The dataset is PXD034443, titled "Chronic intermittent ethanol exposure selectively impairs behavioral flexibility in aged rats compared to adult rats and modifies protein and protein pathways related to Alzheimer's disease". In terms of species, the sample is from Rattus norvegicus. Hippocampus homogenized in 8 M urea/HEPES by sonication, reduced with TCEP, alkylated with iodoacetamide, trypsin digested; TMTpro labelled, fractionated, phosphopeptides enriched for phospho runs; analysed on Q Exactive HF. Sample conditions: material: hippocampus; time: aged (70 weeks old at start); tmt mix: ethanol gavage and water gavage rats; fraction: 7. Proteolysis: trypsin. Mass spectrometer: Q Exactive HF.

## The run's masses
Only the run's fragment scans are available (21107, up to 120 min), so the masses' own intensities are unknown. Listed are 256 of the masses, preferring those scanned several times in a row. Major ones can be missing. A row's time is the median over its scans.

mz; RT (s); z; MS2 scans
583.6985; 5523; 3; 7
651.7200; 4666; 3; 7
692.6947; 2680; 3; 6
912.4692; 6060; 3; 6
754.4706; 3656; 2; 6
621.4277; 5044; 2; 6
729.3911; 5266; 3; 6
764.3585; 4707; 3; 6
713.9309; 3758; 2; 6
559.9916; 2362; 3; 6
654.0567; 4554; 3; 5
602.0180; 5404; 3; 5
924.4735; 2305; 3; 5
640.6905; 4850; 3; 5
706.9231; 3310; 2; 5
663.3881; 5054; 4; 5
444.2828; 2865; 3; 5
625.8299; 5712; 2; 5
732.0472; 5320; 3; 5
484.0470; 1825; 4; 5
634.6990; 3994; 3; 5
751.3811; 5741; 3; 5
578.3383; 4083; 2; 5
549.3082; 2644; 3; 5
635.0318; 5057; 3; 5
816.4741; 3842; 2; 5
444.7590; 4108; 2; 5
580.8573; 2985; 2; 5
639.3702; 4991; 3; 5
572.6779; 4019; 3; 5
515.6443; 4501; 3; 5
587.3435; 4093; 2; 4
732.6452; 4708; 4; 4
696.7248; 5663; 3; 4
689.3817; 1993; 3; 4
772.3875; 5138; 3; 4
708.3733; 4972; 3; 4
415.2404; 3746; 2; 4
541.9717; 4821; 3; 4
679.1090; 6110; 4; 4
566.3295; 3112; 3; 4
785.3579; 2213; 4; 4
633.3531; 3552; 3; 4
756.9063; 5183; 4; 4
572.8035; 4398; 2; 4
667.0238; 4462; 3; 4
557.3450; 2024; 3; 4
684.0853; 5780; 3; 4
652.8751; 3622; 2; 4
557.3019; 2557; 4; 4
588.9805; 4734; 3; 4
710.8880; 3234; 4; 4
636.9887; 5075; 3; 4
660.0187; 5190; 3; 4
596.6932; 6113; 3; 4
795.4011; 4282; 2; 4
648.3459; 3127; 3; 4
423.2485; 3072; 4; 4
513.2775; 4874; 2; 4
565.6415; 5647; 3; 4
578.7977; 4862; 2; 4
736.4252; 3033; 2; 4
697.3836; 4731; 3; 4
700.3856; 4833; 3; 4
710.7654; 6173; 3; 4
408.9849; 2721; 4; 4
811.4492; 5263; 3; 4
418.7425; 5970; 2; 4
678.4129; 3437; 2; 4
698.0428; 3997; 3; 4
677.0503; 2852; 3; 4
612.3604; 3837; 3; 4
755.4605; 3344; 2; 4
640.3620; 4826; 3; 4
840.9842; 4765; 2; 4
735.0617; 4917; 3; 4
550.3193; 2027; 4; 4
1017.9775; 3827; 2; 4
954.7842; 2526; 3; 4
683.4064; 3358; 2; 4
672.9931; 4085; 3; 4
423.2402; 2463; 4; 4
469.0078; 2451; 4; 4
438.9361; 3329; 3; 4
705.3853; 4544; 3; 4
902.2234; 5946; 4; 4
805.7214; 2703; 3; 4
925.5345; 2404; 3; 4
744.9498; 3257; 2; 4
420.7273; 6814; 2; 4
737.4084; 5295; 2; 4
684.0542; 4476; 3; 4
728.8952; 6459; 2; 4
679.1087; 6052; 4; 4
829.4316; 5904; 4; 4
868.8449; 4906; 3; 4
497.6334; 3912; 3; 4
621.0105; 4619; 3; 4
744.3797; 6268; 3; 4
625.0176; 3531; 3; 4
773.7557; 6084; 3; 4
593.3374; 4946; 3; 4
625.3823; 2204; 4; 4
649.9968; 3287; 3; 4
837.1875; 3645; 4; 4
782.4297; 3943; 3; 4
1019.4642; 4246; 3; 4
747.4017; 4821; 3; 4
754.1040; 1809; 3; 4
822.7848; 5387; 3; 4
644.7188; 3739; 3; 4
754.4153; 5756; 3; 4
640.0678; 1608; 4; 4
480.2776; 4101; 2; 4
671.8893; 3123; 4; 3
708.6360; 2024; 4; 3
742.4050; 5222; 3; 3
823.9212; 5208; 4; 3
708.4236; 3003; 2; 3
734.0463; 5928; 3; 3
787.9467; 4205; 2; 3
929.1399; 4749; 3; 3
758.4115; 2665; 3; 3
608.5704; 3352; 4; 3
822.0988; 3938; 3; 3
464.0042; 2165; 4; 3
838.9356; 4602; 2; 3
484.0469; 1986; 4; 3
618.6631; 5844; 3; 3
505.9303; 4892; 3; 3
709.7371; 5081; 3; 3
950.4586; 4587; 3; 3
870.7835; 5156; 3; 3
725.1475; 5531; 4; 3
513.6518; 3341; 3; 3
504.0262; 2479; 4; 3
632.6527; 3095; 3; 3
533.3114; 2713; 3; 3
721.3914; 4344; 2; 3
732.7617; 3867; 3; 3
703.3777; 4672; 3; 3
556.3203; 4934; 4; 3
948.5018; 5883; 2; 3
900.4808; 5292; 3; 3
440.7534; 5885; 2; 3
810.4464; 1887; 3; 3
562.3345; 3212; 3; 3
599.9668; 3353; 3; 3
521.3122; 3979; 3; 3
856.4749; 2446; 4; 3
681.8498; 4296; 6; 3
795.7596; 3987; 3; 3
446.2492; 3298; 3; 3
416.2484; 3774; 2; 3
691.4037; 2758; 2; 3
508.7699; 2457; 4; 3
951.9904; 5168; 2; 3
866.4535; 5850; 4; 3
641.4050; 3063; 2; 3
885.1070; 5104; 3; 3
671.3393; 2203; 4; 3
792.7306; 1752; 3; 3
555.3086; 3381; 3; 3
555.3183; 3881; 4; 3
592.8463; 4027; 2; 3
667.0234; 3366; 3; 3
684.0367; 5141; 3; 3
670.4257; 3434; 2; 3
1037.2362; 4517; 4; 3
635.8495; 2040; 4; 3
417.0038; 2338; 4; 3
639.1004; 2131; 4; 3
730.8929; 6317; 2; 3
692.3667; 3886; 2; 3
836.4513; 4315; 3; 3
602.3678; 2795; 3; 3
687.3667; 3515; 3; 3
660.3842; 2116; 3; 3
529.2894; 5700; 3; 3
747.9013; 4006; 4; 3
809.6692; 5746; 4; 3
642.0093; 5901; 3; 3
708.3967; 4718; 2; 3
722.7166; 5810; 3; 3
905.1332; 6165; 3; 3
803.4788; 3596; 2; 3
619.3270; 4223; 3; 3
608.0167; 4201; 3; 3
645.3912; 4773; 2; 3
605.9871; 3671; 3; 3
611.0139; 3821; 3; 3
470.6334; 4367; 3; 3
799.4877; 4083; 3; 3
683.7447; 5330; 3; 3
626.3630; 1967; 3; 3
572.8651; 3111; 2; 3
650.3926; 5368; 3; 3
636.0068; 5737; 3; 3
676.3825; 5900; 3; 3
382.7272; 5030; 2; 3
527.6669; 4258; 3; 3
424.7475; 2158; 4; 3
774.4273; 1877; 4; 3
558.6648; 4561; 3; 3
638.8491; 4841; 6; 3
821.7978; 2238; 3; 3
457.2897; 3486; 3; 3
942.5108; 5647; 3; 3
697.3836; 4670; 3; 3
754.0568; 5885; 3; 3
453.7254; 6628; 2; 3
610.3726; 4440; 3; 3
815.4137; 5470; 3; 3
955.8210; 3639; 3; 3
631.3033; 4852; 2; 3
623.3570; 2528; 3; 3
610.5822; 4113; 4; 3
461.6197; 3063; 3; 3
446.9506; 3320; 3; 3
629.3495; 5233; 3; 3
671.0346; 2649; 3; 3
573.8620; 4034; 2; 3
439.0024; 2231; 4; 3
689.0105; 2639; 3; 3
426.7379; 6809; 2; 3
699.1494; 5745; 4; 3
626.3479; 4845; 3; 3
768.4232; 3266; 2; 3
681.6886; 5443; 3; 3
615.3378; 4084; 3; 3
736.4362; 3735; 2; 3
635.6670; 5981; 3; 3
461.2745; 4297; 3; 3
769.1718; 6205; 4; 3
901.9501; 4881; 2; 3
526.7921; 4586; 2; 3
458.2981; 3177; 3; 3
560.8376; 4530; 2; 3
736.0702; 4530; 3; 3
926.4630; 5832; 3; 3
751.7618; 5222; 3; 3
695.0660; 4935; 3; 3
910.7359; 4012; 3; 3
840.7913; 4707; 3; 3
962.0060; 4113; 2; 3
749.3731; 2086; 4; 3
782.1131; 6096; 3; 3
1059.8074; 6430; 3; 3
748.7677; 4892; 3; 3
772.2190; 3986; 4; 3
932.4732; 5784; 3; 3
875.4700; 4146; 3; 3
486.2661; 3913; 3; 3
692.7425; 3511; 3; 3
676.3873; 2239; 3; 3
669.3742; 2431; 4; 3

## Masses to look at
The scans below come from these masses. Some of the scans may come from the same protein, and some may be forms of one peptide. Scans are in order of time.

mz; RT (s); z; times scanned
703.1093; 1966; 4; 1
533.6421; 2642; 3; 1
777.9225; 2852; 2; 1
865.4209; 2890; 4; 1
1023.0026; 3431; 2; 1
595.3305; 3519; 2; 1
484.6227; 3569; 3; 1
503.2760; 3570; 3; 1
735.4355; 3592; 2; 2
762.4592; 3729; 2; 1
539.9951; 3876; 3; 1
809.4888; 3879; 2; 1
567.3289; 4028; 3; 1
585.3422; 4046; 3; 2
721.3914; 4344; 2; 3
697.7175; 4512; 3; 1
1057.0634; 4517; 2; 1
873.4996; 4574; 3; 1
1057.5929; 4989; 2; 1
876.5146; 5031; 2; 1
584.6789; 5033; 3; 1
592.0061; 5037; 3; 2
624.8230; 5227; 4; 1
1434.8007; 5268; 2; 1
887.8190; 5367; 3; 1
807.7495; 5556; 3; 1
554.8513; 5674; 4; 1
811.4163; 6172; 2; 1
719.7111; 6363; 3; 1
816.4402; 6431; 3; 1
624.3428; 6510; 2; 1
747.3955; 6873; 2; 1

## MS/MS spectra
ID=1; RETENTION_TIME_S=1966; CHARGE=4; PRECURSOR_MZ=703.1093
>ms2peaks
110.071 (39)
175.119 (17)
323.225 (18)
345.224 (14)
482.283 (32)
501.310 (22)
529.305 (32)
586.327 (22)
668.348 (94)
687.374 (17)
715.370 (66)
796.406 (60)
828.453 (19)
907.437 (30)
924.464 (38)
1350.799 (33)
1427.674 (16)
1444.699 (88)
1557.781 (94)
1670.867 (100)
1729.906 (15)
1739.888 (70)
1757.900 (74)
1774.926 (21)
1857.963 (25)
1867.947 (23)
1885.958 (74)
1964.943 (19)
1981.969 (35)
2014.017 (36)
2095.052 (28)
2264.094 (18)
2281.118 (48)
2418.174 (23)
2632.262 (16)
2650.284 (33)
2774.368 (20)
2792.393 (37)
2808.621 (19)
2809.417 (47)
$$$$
Labelled peaks:
mz,ion
110.071,imm. H
175.119,y1
345.224,y3
482.283,y4
501.310,a2
529.305,b2
586.327,b3
668.348,y6
687.374,a4
715.370,b4
796.406,y7
828.453,b5
907.437,y8-NH3
924.464,y8
1427.674,b10-NH3
1444.699,b10
1557.781,b11
1670.867,b12
1729.906,a13
1739.888,b13-H2O
1757.900,b13
1857.963,a14
1867.947,b14-H2O
1885.958,b14
1964.943,y17-NH3
1981.969,y17
2014.017,b15
2095.052,y18
2264.094,y20-NH3
2281.118,y20
2418.174,y21
2809.417,precursor
First choice: [+304.2071]-SHGELSEERDILSQQQGEHVAR, almost certain, 99%
From: Calcium-binding and coiled-coil domain-containing protein 1 (Calcoco1, Q66HR5)

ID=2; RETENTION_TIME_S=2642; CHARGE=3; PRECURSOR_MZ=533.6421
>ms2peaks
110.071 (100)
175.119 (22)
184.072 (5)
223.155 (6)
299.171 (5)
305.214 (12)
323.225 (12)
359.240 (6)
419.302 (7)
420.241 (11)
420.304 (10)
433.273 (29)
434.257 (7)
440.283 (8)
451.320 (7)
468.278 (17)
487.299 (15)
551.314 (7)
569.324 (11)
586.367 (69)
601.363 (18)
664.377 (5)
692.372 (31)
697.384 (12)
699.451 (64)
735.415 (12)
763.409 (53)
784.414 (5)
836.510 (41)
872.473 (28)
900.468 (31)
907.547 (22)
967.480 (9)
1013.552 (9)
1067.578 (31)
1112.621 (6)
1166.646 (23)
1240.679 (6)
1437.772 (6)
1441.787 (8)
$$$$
Labelled peaks:
mz,ion
110.071,imm. H
175.119,y1
299.171,int. VQA
305.214,cleaved tag
359.240,y3
433.273,b1
487.299,y4
586.367,y5
664.377,a3
692.372,b3
699.451,y6
735.415,a4
763.409,b4
836.510,y7
872.473,a5
900.468,b5
907.547,y8
1013.552,b6
1067.578,y9
1112.621,b7
1166.646,y10
1240.679,b8
First choice: [+304.2071]-QVC[+57.0215]AHIVQAIR, almost certain, 99%
From: RCR-type E3 ubiquitin transferase (Mycbp2, A0A8I6A2N3)

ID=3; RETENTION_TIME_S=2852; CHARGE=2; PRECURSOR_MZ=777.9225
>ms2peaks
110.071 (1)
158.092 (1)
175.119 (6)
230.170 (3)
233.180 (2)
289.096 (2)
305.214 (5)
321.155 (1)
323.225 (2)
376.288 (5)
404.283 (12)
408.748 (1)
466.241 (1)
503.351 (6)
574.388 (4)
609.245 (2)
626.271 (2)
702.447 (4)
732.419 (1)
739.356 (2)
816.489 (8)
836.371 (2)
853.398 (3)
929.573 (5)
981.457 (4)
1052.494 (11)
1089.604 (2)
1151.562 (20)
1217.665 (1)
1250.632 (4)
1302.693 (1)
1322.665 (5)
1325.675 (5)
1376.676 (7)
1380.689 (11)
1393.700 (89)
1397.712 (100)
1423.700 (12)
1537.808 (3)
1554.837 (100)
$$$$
Labelled peaks:
mz,ion
158.092,y1-NH3
175.119,y1
305.214,cleaved tag
321.155,y2-NH3
376.288,a1
404.283,b1
466.241,y3
503.351,b2
574.388,b3
609.245,y4-NH3
626.271,y4
702.447,b4
739.356,y5
816.489,b5
836.371,y6-NH3
853.398,y6
929.573,b6
981.457,y7
1052.494,y8
1089.604,b7
1151.562,y9
1217.665,b8
1554.837,precursor
First choice: [+304.2071]-VVAQNIC[+57.0215]QYR, almost certain, 99%
From: Cell cycle and apoptosis regulator 2 (Ccar2, F1LM55)

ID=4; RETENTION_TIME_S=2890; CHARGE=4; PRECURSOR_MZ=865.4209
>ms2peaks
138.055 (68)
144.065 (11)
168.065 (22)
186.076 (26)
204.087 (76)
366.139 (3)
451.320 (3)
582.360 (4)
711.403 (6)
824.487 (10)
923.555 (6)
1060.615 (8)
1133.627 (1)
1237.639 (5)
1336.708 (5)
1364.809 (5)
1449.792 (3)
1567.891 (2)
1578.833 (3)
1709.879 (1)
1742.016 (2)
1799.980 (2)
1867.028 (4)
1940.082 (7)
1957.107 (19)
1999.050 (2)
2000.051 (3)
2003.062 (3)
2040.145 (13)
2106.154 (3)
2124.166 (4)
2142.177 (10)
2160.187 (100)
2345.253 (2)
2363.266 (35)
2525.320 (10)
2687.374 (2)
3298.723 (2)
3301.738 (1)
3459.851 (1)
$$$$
Labelled peaks:
mz,ion
138.055,oxonium HexNAc fragment
144.065,oxonium HexNAc fragment
168.065,oxonium HexNAc-2H2O
186.076,oxonium HexNAc-H2O
204.087,oxonium HexNAc
366.139,oxonium HexHexNAc
451.320,y1
582.360,y2
711.403,y3
824.487,y4
923.555,y5
1060.615,y6
1133.627,b7
1957.107,Y0
2160.187,Y1
2363.266,Y2
2525.320,Y3
2687.374,Y4
First choice: [+304.2071]-TN[+1501.5553]YTLHVIEMK[+304.2071], highly likely, 90%
From: Glutamate receptor 1 (Gria1, P19490)

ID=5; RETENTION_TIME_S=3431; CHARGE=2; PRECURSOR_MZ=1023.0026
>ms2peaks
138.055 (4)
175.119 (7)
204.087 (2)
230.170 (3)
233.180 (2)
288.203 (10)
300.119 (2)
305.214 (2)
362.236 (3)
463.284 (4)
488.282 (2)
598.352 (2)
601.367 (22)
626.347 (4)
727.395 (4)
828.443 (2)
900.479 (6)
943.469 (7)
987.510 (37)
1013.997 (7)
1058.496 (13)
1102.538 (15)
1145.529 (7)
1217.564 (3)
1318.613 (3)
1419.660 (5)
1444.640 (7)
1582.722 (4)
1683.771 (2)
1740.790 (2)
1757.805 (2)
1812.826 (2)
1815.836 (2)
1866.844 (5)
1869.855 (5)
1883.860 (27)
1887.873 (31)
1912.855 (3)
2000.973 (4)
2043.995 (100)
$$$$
Labelled peaks:
mz,ion
175.119,y1
288.203,y2
300.119,int. DSP
305.214,cleaved tag
362.236,b1
463.284,b2
488.282,y4
598.352,a3
601.367,y5
626.347,b3
727.395,b4
828.443,b5
900.479,y8
943.469,b6
987.510,y9
1013.997,precursor-H2O^2+
1058.496,b7
1102.538,y10
1145.529,b8
1217.564,y11
1318.613,y12
1419.660,y13
1444.640,b11
1582.722,y14
1683.771,y15
1757.805,b14
First choice: [+304.2071]-GTYTTDDSPSDIAEIR, almost certain, 99%
From: RCR-type E3 ubiquitin transferase (Mycbp2, A0A8I6A2N3)

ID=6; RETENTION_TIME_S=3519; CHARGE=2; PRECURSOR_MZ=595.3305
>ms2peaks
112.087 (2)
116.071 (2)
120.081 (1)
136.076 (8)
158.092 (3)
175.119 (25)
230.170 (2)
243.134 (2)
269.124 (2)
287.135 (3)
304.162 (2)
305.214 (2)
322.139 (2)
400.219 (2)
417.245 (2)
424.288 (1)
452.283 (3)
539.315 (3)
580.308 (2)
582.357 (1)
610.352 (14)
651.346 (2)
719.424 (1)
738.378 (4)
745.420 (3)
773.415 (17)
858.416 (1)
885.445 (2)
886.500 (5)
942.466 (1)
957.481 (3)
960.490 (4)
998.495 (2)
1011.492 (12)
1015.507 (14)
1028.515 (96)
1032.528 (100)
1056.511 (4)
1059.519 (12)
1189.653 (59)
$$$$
Labelled peaks:
mz,ion
112.087,imm. R-NH3
120.081,imm. F
136.076,imm. Y
158.092,y1-NH3
175.119,y1
287.135,y2-NH3
304.162,y2
305.214,cleaved tag
322.139,int. SAY
400.219,y3-NH3
417.245,y3
424.288,a1
452.283,b1
539.315,b2
580.308,y4
582.357,a3
610.352,b3
651.346,y5
738.378,y6
745.420,a4
773.415,b4
886.500,b5
1189.653,precursor
First choice: [+304.2071]-FSAYLER, almost certain, 99%
From: Alpha-1,4 glucan phosphorylase (Pygm, B1WBU9)

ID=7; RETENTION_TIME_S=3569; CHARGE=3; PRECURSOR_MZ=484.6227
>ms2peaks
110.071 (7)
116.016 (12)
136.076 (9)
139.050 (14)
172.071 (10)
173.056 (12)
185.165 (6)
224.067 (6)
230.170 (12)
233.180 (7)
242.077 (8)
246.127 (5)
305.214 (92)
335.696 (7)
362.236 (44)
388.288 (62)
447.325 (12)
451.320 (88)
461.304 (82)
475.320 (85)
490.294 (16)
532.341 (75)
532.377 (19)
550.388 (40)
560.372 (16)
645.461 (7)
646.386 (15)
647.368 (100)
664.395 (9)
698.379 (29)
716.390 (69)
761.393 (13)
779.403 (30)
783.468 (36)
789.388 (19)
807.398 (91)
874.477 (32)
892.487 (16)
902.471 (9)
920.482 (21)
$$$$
Labelled peaks: none made
First choice: unknown

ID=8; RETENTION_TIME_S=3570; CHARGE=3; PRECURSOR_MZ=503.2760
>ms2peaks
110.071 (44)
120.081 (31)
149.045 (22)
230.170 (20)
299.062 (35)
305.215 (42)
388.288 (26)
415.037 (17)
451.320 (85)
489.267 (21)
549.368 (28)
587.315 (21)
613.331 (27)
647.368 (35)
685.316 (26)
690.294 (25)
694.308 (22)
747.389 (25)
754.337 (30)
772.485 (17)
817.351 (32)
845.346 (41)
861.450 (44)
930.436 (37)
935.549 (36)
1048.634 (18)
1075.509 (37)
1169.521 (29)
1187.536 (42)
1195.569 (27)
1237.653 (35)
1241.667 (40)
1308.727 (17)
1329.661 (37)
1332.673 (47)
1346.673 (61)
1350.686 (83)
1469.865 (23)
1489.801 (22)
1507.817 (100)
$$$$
Labelled peaks:
mz,ion
305.215,cleaved tag
451.320,y1
685.316,b4
817.351,a5
845.346,b5
1507.817,precursor
First choice: [+304.2071]-GLGDC[+57.0215]LVK[+304.2071], carrying a calcium ion in place of two protons (+37.947 Da) at an undetermined site, about even, 40%
From: ADP/ATP translocase 2 (Slc25a5, Q09073), if the peptide is right

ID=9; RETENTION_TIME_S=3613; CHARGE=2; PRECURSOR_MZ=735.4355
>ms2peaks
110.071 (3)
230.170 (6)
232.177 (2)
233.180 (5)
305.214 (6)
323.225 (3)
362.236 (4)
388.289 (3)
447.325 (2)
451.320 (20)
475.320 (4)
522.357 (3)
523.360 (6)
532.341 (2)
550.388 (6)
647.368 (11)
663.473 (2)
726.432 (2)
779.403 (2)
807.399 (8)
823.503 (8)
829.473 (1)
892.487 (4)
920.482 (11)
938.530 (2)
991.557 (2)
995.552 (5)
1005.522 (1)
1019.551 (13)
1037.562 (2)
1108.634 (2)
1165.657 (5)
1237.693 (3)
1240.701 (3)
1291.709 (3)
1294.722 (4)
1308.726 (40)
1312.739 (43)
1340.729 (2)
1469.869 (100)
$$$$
Labelled peaks:
mz,ion
305.214,cleaved tag
362.236,b1
447.325,a2
451.320,y1
475.320,b2
532.341,b3
550.388,y2
647.368,b4
663.473,y3
726.432,precursor-H2O^2+
779.403,a5
807.399,b5
823.503,y4
892.487,a6
920.482,b6
938.530,y5
991.557,a7
995.552,y6
1019.551,b7
1108.634,y7
1469.869,precursor
First choice: [+304.2071]-GLGDC[+57.0215]LVK[+304.2071], almost certain, 99%
From: ADP/ATP translocase 2 (Slc25a5, Q09073)

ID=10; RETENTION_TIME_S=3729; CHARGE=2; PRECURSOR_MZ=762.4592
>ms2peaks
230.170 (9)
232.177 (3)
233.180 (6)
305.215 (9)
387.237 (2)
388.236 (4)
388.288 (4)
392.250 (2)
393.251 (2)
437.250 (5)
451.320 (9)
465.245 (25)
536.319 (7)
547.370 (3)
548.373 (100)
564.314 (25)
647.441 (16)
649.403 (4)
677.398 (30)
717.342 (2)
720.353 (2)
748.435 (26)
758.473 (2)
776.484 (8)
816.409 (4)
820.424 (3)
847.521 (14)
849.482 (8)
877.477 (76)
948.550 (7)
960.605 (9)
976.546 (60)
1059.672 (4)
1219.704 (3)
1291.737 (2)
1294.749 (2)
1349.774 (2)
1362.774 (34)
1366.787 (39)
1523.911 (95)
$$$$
Labelled peaks:
mz,ion
305.215,cleaved tag
437.250,a1
451.320,y1
465.245,b1
536.319,a2
548.373,y2
564.314,b2
647.441,y3
649.403,a3
677.398,b3
748.435,b4
758.473,y4-H2O
776.484,y4
847.521,y5
849.482,a5
877.477,b5
948.550,a6
960.605,y6
976.546,b6
1059.672,y7
1523.911,precursor
First choice: [+304.2071]-C[+57.0215]VLAEVPK[+304.2071], almost certain, 99%
From: Copine-7 (Cpne7, H1UBN0)

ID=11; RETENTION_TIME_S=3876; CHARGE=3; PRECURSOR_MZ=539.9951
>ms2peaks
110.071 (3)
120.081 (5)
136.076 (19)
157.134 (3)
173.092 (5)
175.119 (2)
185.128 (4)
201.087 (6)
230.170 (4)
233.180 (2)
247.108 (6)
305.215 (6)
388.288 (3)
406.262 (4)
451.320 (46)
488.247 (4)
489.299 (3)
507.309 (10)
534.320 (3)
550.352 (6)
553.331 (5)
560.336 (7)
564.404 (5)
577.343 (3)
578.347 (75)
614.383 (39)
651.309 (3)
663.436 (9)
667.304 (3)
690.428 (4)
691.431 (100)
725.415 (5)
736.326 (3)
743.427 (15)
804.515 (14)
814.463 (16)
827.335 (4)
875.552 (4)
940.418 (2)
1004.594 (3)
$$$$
Labelled peaks:
mz,ion
136.076,imm. Y
157.134,int. AI-CO
173.092,int. TA
185.128,int. AI
201.087,int. AE
305.215,cleaved tag
406.262,b1
451.320,y1
489.299,b2-H2O
507.309,b2
534.320,precursor-NH3^3+
550.352,a3
560.336,b3-H2O
578.347,b3
614.383,y2
663.436,a4
691.431,b4
725.415,y3-H2O
743.427,y3
804.515,b5
814.463,y4
875.552,b6
1004.594,b7
First choice: [+304.2071]-TTAIIAEYK[+304.2071], almost certain, 99%
From: RAB GTPase activating protein 1-like (Rabgap1l, A0A8I6AXS5)

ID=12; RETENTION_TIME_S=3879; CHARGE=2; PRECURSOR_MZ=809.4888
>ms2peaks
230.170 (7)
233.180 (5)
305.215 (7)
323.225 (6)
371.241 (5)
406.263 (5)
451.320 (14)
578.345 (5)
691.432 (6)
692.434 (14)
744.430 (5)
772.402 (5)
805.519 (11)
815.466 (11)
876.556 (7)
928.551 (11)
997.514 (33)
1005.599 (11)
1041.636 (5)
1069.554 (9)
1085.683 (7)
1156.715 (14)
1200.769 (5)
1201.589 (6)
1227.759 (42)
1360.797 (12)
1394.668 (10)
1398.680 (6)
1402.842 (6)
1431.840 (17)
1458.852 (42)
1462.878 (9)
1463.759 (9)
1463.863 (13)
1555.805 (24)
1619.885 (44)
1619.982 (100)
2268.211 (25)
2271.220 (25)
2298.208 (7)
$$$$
Same neutral mass as scan 11, at another charge and at about the same time. The peaks in common include that scan's b1, b3, b4 and y1.
Labelled peaks:
mz,ion
305.215,cleaved tag
406.263,b1
451.320,y1
578.345,b3
691.432,b4
First choice: [+304.2071]-TTAIIAEYK[+304.2071], highly likely, 90%
From: RAB GTPase activating protein 1-like (Rabgap1l, A0A8I6AXS5)

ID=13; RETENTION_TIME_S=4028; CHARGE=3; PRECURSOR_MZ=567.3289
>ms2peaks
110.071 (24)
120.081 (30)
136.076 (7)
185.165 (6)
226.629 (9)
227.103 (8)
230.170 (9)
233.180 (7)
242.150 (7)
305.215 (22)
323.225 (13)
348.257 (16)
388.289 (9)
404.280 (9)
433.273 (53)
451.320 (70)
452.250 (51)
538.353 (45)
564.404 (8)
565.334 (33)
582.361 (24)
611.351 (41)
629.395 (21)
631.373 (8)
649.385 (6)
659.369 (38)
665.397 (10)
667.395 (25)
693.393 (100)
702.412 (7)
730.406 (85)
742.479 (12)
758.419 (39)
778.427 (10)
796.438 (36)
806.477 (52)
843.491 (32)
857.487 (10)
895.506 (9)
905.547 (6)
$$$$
Labelled peaks:
mz,ion
120.081,imm. F
227.103,int. PE
305.215,cleaved tag
433.273,b1
451.320,y1
611.351,y2
631.373,a3
659.369,b3
702.412,a4
730.406,b4
758.419,y3
843.491,b5
857.487,y4
First choice: [+304.2071]-QPEAIVFC[+57.0215]K[+304.2071], almost certain, 99%
From: E3 ubiquitin-protein ligase listerin (Ltn1, F1M9Q3)

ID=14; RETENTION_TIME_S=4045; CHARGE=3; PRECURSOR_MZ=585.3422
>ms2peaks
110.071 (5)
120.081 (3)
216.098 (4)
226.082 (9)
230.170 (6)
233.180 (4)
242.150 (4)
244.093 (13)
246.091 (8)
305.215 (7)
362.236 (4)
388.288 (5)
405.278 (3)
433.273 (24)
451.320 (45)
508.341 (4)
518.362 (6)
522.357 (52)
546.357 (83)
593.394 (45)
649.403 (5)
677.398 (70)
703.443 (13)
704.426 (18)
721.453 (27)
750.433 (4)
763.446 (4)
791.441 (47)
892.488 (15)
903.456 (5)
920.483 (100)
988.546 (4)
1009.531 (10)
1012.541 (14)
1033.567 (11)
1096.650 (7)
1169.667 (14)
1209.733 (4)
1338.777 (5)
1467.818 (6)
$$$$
Labelled peaks:
mz,ion
216.098,int. NE-CO
226.082,int. NE-H2O
242.150,int. IQ
244.093,int. NE
246.091,int. MN
305.215,cleaved tag
362.236,b1
405.278,a2
433.273,b2
451.320,y1
518.362,a3
522.357,y2
546.357,b3
593.394,y3
649.403,a4
677.398,b4
703.443,y4-H2O
704.426,y4-NH3
721.453,y4
763.446,a5
791.441,b5
892.488,a6
903.456,b6-NH3
920.483,b6
1033.567,b7
First choice: [+304.2071]-GALMNEIQAAK[+304.2071], almost certain, 99%
From: RAB GTPase activating protein 1-like (Rabgap1l, A0A8I6AXS5)

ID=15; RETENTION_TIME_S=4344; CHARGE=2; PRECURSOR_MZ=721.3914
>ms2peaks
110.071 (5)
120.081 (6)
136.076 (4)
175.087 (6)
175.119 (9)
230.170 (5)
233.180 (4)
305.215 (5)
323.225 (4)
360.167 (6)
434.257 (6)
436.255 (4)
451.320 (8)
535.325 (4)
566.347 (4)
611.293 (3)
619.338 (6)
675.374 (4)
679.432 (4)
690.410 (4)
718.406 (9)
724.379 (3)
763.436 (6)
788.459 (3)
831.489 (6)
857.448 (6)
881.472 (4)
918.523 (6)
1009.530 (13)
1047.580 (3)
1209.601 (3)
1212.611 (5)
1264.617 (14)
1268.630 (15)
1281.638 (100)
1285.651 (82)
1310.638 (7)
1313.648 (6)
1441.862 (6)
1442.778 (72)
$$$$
Labelled peaks:
mz,ion
120.081,imm. F
175.119,y1
305.215,cleaved tag
360.167,y2-NH3
434.257,b1
611.293,y4
619.338,b3
690.410,a4
718.406,b4
724.379,y5
831.489,b5
918.523,b6
1047.580,b7-H2O
First choice: [+304.2071]-EQGVLSFW[+15.9949]R, about even, 40%
From: ADP/ATP translocase 2 (Slc25a5, Q09073), if the peptide is right

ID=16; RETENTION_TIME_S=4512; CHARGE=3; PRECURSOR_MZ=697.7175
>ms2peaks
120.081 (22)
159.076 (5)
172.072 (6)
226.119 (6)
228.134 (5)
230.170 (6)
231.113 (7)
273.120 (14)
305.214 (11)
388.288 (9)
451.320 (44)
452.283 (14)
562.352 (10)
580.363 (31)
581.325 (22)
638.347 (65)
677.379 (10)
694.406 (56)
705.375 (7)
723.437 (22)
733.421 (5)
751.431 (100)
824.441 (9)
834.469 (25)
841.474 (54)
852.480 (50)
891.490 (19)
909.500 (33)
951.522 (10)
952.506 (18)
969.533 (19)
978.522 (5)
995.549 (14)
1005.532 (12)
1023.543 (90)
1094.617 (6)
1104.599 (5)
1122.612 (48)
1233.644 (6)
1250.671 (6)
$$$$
Labelled peaks:
mz,ion
120.081,imm. F
159.076,int. TG
172.072,int. GN
228.134,int. VQ
273.120,int. TGN
305.214,cleaved tag
451.320,y1
452.283,b1
562.352,y2-H2O
580.363,y2
581.325,b2
638.347,b3
677.379,y3-NH3
694.406,y3
723.437,a4
733.421,b4-H2O
751.431,b4
824.441,y4-NH3
834.469,b5-H2O
841.474,y4
852.480,b5
891.490,b6-H2O
909.500,b6
951.522,y5-H2O
952.506,y5-NH3
969.533,y5
995.549,a7
1005.532,b7-H2O
1023.543,b7
1094.617,a8
1104.599,b8-H2O
1122.612,b8
1233.644,b9-NH3
1250.671,b9
First choice: [+304.2071]-FEGLTGNVQFNEK[+304.2071], almost certain, 99%
From: Glutamate receptor 1 (Gria1, P19490)

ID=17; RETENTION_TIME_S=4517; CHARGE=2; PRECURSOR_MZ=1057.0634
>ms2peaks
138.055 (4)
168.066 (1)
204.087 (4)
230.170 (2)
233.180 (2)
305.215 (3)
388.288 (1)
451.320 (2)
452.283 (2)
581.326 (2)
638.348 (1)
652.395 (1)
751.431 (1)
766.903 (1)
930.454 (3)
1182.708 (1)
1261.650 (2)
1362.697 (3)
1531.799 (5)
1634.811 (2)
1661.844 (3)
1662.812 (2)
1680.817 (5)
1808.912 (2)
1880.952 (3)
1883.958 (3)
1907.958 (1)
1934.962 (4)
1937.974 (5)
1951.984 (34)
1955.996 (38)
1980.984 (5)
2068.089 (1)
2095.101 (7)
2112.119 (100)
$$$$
Labelled peaks:
mz,ion
305.215,cleaved tag
451.320,y1
452.283,b1
581.326,b2
638.348,b3
751.431,b4
766.903,y11^2+
1261.650,y8
1362.697,y9
1634.811,a12
1661.844,y12
1662.812,b12
First choice: [+304.2071]-FEGLTGNVQFNEK[+304.2071] plus a sodium ion in place of a proton (+21.982 Da), site not determined, about even, 40%
From: Glutamate receptor 1 (Gria1, P19490), if the peptide is right

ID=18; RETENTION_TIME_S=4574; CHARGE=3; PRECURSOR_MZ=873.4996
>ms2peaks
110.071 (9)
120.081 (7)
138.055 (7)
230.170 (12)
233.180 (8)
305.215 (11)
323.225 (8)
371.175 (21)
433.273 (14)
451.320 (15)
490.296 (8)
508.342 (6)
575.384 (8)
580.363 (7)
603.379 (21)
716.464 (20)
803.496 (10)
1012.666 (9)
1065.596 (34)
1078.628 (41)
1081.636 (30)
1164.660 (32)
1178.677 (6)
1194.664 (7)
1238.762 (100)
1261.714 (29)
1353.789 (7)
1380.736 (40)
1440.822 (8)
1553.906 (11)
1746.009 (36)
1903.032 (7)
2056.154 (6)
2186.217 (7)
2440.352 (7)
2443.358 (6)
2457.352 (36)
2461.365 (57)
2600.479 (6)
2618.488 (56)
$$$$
Labelled peaks:
mz,ion
120.081,imm. F
305.215,cleaved tag
433.273,b1
451.320,y1
490.296,b2
575.384,a3
580.363,y2
603.379,b3
716.464,b4
803.496,b5
1012.666,y3
1065.596,b7
1178.677,b8
1238.762,y5
1353.789,y6
1380.736,b10
1440.822,y7
1553.906,y8
1903.032,y11
2186.217,y14
2618.488,precursor
First choice: [+304.2071]-QGILSFDLSDPEK[+304.2071]EK[+304.2071], almost certain, 99%
From: Trafficking protein particle complex subunit 11 (Trappc11, D3ZHI8)

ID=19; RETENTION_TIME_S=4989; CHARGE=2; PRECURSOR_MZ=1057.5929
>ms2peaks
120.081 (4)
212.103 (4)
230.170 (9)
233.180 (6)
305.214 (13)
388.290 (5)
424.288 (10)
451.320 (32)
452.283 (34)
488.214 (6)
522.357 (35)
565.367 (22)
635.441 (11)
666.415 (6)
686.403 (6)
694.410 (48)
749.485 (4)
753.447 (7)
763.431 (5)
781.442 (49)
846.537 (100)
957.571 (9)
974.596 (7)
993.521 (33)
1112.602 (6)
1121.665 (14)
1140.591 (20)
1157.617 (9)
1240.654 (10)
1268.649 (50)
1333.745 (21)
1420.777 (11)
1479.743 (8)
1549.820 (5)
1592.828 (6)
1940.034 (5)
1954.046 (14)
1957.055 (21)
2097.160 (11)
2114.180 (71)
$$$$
Labelled peaks:
mz,ion
120.081,imm. F
212.103,int. PN
305.214,cleaved tag
424.288,a1
451.320,y1
452.283,b1
488.214,int. PDFQ
522.357,y2
565.367,b2
635.441,y3
666.415,a3
694.410,b3
749.485,y4
753.447,a4
763.431,b4-H2O
781.442,b4
846.537,y5
957.571,y6-NH3
974.596,y6
993.521,b6
1112.602,a7
1121.665,y7
1140.591,b7
1240.654,a8
1268.649,b8
1333.745,y9
1420.777,y10
1479.743,b10
1549.820,y11
1592.828,b11
2114.180,precursor
First choice: [+304.2071]-FLESPDFQPNIAK[+304.2071], almost certain, 99%
From: Serine/threonine-protein phosphatase 2A 56 kDa regulatory subunit (Ppp2r5d, A0A8I6A6K6)

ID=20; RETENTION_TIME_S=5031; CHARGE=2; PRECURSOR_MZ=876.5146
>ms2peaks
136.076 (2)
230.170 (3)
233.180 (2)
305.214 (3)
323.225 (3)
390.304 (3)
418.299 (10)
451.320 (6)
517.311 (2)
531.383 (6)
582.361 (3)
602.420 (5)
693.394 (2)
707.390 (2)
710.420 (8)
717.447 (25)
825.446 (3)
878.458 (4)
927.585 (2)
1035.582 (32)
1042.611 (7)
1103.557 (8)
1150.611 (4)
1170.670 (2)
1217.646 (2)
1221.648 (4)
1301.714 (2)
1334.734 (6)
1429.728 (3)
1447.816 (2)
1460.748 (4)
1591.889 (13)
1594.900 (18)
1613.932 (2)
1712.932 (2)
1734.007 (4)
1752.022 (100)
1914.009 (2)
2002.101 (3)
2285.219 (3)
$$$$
Labelled peaks:
mz,ion
305.214,cleaved tag
390.304,a1
418.299,b1
451.320,y1
531.383,b2
582.361,y2
602.420,b3
693.394,y3-NH3
710.420,y3
717.447,b4
825.446,y4
927.585,b6
1035.582,y6
1042.611,b7
1150.611,y7
1170.670,b8
1221.648,y8
1301.714,b9
1334.734,y9
1752.022,precursor
First choice: [+304.2071]-ILADPLDQMK[+304.2071], almost certain, 99%
From: Reticulon-1 (Rtn1, Q64548)

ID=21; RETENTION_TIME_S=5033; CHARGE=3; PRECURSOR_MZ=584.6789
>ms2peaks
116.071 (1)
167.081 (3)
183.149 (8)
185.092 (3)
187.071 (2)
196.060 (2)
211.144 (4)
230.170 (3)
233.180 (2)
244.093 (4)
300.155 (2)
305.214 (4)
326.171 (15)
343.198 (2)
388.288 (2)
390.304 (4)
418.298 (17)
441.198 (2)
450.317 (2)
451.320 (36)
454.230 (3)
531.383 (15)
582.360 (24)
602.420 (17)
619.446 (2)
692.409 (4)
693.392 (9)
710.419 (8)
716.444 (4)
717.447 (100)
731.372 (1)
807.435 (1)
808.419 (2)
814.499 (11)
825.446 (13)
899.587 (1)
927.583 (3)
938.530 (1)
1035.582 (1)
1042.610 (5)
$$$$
Same neutral mass as scan 20, in a different charge state and at about the same time. Recurring here: scan 20's b4, b6, b7, y1, y2, y3, y4 and y6.
Labelled peaks:
mz,ion
183.149,int. PL-CO
187.071,int. AD
211.144,int. PL
244.093,int. DQ
300.155,int. LAD
305.214,cleaved tag
326.171,int. DPL
390.304,a1
418.298,b1
441.198,int. DPLD
451.320,y1
454.230,int. PLDQ
531.383,b2
582.360,y2
602.420,b3
692.409,y3-H2O
693.392,y3-NH3
710.419,y3
717.447,b4
807.435,y4-H2O
808.419,y4-NH3
814.499,b5
825.446,y4
899.587,a6
927.583,b6
938.530,y5
1035.582,y6
1042.610,b7
First choice: [+304.2071]-ILADPLDQMK[+304.2071], almost certain, 99%
From: Reticulon-1 (Rtn1, Q64548)

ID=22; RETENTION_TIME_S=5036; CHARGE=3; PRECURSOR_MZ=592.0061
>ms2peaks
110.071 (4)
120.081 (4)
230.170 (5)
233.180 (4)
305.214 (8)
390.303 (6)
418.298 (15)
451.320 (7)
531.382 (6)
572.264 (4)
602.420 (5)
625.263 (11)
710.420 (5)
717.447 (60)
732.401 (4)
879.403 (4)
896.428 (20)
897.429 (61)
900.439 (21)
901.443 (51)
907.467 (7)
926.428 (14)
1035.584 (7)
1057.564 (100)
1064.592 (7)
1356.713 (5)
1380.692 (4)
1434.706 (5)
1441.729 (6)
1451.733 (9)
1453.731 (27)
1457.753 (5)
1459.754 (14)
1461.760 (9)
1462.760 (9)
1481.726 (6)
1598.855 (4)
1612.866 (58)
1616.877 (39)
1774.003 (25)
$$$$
Against scan 21, the neutral mass is about 21.98 Da heavier. Shared peaks include scan 21's b1, b2, b3, b4, y1 and y3. Shifted by that mass: that scan's b7 to 1064.592, y6 to 1057.564.
Labelled peaks:
mz,ion
305.214,cleaved tag
390.303,a1
418.298,b1
451.320,y1
531.382,b2
602.420,b3
710.420,y3
717.447,b4
1057.564,y6
1064.592,b7
1356.713,y9
1774.003,precursor
First choice: [+304.2071]-ILADPLDQMK[+304.2071] with a sodium ion in place of a proton (+21.982 Da); the site is not settled, highly likely, 90%
From: Reticulon-1 (Rtn1, Q64548)

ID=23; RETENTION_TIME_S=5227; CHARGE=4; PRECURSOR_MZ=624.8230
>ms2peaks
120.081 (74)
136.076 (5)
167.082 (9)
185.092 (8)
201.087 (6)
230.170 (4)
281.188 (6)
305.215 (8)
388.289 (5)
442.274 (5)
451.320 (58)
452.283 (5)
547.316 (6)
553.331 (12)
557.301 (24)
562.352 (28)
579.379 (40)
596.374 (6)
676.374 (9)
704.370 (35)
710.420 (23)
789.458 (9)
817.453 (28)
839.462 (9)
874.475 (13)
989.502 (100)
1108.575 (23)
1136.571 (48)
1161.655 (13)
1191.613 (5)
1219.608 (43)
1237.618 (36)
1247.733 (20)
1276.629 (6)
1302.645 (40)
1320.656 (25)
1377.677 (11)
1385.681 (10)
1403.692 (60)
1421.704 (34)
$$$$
Labelled peaks:
mz,ion
120.081,imm. F
201.087,int. AE
305.215,cleaved tag
442.274,b1
451.320,y1
557.301,b2
562.352,y2-NH3
579.379,y2
676.374,a3
704.370,b3
710.420,y3
789.458,a4
817.453,b4
839.462,y4
874.475,b5
989.502,b6
1108.575,a7
1136.571,b7
1219.608,b8-H2O
1237.618,b8
1320.656,b9-H2O
1421.704,b10-H2O
First choice: [+304.2071]-HDFIGDFTTTFAEMQK[+304.2071], almost certain, 99%
From: Copine-7 (Cpne7, H1UBN0)

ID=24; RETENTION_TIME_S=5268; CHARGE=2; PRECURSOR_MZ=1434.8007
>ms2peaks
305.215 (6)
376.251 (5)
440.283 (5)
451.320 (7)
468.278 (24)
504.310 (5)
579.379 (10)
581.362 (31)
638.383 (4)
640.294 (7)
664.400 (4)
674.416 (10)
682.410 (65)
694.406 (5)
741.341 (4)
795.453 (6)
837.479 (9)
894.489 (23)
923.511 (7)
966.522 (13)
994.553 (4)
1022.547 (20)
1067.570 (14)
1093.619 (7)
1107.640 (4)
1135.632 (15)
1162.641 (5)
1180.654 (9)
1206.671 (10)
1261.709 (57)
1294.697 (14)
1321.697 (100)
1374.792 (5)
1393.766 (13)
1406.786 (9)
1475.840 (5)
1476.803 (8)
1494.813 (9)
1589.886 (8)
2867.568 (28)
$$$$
Labelled peaks:
mz,ion
305.215,cleaved tag
376.251,b1
451.320,y1
504.310,b2
579.379,y2
674.416,b4
694.406,y3
795.453,y4
837.479,b5
923.511,y5
966.522,b6
1067.570,b7
1093.619,y7
1162.641,b8-H2O
1180.654,b8
1261.709,y9
1294.697,b9
1374.792,y10
1393.766,b10
1475.840,y11
1476.803,b11-H2O
1494.813,b11
1589.886,b12-H2O
First choice: [+304.2071]-AQGLYETINVTIPAGIQTDQK[+304.2071], almost certain, 99%
From: DnaJ homolog subfamily A member 3, mitochondrial (Dnaja3, A6K4R9)

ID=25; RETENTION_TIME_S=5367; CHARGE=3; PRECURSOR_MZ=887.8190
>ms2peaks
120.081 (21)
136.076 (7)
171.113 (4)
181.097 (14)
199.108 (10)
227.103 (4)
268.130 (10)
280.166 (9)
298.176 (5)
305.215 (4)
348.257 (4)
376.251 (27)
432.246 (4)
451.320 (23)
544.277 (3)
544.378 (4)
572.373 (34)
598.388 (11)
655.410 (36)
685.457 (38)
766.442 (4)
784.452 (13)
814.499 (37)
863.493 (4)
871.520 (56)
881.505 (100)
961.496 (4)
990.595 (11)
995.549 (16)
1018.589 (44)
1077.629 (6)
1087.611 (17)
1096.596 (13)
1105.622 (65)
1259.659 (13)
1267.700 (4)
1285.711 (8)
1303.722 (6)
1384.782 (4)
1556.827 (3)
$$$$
Labelled peaks:
mz,ion
120.081,imm. F
136.076,imm. Y
171.113,int. PT-CO
181.097,int. PT-H2O
199.108,int. PT
227.103,int. PE
280.166,int. PTV-H2O
298.176,int. PTV
305.215,cleaved tag
348.257,a1
376.251,b1
432.246,y5-H2O^2+
451.320,y1
544.378,a3
572.373,b3
598.388,y2
655.410,y3
685.457,b4
766.442,y4-H2O
784.452,y4
814.499,b5
863.493,y5-H2O
871.520,b6
881.505,y5
990.595,a7
995.549,y6
1018.589,b7
1077.629,a8
1087.611,b8-H2O
1096.596,y7
1105.622,b8
1259.659,y8
1285.711,b10-H2O
1303.722,b10
1384.782,b11-H2O
1556.827,y11
First choice: [+304.2071]-APVIEGFSPTVYTNPEGFK[+304.2071], almost certain, 99%
From: HIG1 domain family, member 2A (Higd2a, F7FGX2)

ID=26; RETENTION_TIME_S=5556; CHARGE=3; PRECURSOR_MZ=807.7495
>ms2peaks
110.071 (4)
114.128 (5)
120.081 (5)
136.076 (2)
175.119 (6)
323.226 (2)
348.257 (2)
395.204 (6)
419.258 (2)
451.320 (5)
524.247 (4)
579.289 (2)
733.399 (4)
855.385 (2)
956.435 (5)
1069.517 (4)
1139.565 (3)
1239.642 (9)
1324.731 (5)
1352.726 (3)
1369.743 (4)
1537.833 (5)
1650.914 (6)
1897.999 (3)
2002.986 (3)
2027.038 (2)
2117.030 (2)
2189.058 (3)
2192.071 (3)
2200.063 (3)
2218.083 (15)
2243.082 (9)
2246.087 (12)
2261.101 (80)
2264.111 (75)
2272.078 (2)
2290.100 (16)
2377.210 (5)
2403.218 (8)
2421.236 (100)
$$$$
Labelled peaks: none made
First choice: no reliable match

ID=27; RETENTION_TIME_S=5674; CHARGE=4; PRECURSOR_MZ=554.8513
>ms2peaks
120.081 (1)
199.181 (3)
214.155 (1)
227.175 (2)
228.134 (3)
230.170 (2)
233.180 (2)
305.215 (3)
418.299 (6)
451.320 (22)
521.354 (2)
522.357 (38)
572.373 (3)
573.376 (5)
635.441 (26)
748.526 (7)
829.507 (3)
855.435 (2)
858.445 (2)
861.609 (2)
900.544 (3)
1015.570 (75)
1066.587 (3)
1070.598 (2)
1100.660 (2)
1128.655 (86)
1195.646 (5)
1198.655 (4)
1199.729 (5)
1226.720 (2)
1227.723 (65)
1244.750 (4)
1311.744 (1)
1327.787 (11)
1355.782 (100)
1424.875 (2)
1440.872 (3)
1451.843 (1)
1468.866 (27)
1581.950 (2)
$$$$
Labelled peaks: none made
First choice: no reliable match

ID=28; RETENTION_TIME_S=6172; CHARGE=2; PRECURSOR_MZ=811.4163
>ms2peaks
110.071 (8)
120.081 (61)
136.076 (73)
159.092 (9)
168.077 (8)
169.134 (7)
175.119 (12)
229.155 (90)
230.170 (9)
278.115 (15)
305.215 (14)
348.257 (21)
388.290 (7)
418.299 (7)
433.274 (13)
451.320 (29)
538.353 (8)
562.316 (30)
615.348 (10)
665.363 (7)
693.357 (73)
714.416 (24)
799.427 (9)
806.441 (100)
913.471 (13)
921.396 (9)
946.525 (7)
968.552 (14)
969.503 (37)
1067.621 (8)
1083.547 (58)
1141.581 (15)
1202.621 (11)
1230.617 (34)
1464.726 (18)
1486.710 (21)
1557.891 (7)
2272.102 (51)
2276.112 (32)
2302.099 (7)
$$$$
Labelled peaks:
mz,ion
120.081,imm. F
136.076,imm. Y
229.155,y2
278.115,int. YN
305.215,cleaved tag
433.274,b1
562.316,b2
665.363,a3
693.357,b3
806.441,b4
969.503,b5
1083.547,b6
1202.621,a7
1230.617,b7
First choice: [+304.2071]-QEMLYNFYPL, almost certain, 99%
From: Trafficking protein particle complex subunit 11 (Trappc11, D3ZHI8)

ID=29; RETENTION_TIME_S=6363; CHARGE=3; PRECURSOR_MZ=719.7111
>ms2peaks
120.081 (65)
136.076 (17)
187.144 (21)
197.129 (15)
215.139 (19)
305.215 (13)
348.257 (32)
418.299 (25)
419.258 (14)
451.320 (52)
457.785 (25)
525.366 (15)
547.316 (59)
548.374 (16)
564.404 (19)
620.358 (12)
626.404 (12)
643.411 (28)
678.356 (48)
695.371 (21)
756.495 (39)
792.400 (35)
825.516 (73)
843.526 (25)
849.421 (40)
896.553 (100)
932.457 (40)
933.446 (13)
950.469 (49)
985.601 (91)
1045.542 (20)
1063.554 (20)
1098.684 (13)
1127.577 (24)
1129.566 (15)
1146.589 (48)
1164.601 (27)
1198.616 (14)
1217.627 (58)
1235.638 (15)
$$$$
Labelled peaks:
mz,ion
120.081,imm. F
187.144,int. TL-CO
197.129,int. TL-H2O
215.139,int. TL
305.215,cleaved tag
419.258,b1
547.316,b2
678.356,b3
792.400,b4
849.421,b5
932.457,b6-H2O
933.446,b6-NH3
950.469,b6
1045.542,b7-H2O
1063.554,b7
1146.589,b8-H2O
1164.601,b8
1217.627,b9-H2O
1235.638,b9
First choice: [+304.2071]-NQMNGTLTAVESFLTIN, almost certain, 99%
From: Saccharopine dehydrogenase-like oxidoreductase (Sccpdh, Q6AY30)

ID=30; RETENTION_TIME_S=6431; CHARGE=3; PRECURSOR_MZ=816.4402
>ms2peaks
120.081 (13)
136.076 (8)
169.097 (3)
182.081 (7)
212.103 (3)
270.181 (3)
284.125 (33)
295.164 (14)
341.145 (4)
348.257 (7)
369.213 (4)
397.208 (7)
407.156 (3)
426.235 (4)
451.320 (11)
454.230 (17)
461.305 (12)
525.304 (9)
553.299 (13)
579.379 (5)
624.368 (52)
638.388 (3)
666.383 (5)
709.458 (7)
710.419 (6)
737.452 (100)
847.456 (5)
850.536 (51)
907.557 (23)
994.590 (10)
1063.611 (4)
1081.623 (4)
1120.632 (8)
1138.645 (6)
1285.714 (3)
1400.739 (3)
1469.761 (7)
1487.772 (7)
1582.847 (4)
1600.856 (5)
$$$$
Labelled peaks:
mz,ion
120.081,imm. F
136.076,imm. Y
169.097,int. PA
182.081,y1
270.181,int. LGV
284.125,int. PAD
295.164,y2
369.213,int. SIPA
397.208,int. IPAD
407.156,int. SGFD
454.230,int. PADLG
461.305,b2
553.299,int. PADLGV
624.368,b3
709.458,a4
737.452,b4
847.456,y8
850.536,b5
907.557,b6
994.590,b7
1063.611,b8-H2O
1081.623,b8
1120.632,b9-H2O
1138.645,b9
1285.714,b10
1400.739,b11
1469.761,b12-H2O
1487.772,b12
1582.847,b13-H2O
1600.856,b13
First choice: [+304.2071]-GVYIIGSSGFDSIPADLGVLY, almost certain, 99%
From: Saccharopine dehydrogenase-like oxidoreductase (Sccpdh, Q6AY30)

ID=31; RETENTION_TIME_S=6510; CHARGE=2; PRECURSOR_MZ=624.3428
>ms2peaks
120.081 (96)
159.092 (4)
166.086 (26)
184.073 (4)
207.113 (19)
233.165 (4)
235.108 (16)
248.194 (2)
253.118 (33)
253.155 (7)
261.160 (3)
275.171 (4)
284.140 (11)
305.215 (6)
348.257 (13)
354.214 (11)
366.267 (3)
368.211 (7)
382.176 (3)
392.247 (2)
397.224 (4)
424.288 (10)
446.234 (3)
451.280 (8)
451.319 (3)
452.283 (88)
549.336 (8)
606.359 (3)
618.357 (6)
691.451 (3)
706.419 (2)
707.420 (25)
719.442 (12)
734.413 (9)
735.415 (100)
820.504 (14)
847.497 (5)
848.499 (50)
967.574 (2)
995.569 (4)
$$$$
Labelled peaks:
mz,ion
120.081,imm. F
159.092,imm. W
166.086,y1
233.165,int. LF-CO
235.108,y2-H2O
253.118,y2
261.160,int. LF
284.140,int. PW
305.215,cleaved tag
382.176,y3-H2O
397.224,int. PWL
424.288,a1
452.283,b1
549.336,b2
707.420,a3
735.415,b3
820.504,a4
848.499,b4
967.574,a5
995.569,b5
First choice: [+304.2071]-FPWLFSF, almost certain, 99%
From: Saccharopine dehydrogenase-like oxidoreductase (Sccpdh, Q6AY30)

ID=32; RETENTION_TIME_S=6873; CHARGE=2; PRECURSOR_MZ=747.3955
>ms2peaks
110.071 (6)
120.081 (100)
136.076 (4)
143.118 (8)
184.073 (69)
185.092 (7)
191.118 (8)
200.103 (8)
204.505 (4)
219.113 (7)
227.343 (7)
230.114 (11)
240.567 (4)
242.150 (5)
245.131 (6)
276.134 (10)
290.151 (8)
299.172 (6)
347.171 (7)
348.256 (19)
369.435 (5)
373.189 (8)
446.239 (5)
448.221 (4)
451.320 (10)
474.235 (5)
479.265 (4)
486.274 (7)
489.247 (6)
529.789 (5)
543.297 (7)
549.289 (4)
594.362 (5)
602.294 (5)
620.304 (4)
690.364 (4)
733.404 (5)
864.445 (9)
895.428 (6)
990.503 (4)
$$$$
Labelled peaks: none made
First choice: unassigned

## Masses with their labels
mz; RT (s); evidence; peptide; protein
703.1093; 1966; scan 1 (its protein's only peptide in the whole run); [+304.2071]-SHGELSEERDILSQQQGEHVAR; Calcoco1 (rests on one peptide)
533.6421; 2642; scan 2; [+304.2071]-QVC[+57.0215]AHIVQAIR; Mycbp2
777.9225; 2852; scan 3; [+304.2071]-VVAQNIC[+57.0215]QYR; Ccar2
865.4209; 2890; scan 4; [+304.2071]-TN[+1501.5553]YTLHVIEMK[+304.2071]; Gria1
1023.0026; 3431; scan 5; [+304.2071]-GTYTTDDSPSDIAEIR; Mycbp2
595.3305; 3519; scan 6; [+304.2071]-FSAYLER; Pygm
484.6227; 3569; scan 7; unknown; -
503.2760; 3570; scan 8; [+304.2071]-GLGDC[+57.0215]LVK[+304.2071] and a calcium ion in place of two protons (+37.947 Da), position not fixed by the fragments (only a guess); Slc25a5, if the peptide is right
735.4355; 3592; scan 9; [+304.2071]-GLGDC[+57.0215]LVK[+304.2071]; Slc25a5
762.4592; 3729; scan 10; [+304.2071]-C[+57.0215]VLAEVPK[+304.2071]; Cpne7
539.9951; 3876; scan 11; [+304.2071]-TTAIIAEYK[+304.2071]; Rabgap1l
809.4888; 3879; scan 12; [+304.2071]-TTAIIAEYK[+304.2071]; Rabgap1l
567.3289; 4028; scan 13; [+304.2071]-QPEAIVFC[+57.0215]K[+304.2071]; Ltn1
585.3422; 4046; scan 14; [+304.2071]-GALMNEIQAAK[+304.2071]; Rabgap1l
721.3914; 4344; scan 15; [+304.2071]-EQGVLSFW[+15.9949]R (only a guess); Slc25a5, if the peptide is right
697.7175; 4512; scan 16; [+304.2071]-FEGLTGNVQFNEK[+304.2071]; Gria1
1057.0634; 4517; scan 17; [+304.2071]-FEGLTGNVQFNEK[+304.2071] with a sodium ion in place of a proton (+21.982 Da) (unlocalised) (only a guess); Gria1, if the peptide is right
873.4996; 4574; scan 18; [+304.2071]-QGILSFDLSDPEK[+304.2071]EK[+304.2071]; Trappc11
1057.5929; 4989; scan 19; [+304.2071]-FLESPDFQPNIAK[+304.2071]; Ppp2r5d
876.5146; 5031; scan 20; [+304.2071]-ILADPLDQMK[+304.2071]; Rtn1
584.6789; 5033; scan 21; [+304.2071]-ILADPLDQMK[+304.2071]; Rtn1
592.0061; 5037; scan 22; [+304.2071]-ILADPLDQMK[+304.2071] and a sodium ion in place of a proton (+21.982 Da), position not fixed by the fragments; Rtn1
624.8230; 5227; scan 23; [+304.2071]-HDFIGDFTTTFAEMQK[+304.2071]; Cpne7
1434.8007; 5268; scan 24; [+304.2071]-AQGLYETINVTIPAGIQTDQK[+304.2071]; Dnaja3
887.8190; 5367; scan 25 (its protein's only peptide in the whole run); [+304.2071]-APVIEGFSPTVYTNPEGFK[+304.2071]; Higd2a (rests on one peptide)
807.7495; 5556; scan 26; unknown; -
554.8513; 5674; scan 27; unknown; -
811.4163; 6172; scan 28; [+304.2071]-QEMLYNFYPL; Trappc11
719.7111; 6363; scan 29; [+304.2071]-NQMNGTLTAVESFLTIN; Sccpdh
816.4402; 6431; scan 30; [+304.2071]-GVYIIGSSGFDSIPADLGVLY; Sccpdh
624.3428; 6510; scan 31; [+304.2071]-FPWLFSF; Sccpdh
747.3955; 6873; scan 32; unknown; -

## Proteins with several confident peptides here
- Scans 2 and 5: 2 peptides of RCR-type E3 ubiquitin transferase (Mycbp2, A0A8I6A2N3). These scans cover residues 1914-1929 and 4155-4165 of its 4865 residues.
- Scans 4 and 16: 2 peptides of Glutamate receptor 1 (Gria1, P19490). These scans cover residues 346-358 and 362-372 of its 907 residues. Scan 17 may belong here too.
- Scans 10 and 23: 2 peptides of Copine-7 (Cpne7, H1UBN0). These scans cover residues 237-252 and 520-527 of its 556 residues.
- Scans 11, 12 and 14: 2 peptides of RAB GTPase activating protein 1-like (Rabgap1l, A0A8I6AXS5). These scans cover residues 902-910 and 1008-1018 of its 1051 residues.
- Scans 18 and 28: 2 peptides of Trafficking protein particle complex subunit 11 (Trappc11, D3ZHI8). These scans cover residues 399-413 and 1074-1083 of its 1193 residues.
- Scans 29, 30 and 31: 3 peptides of Saccharopine dehydrogenase-like oxidoreductase (Sccpdh, Q6AY30). These scans cover residues 145-165, 168-184 and 312-318 of its 429 residues.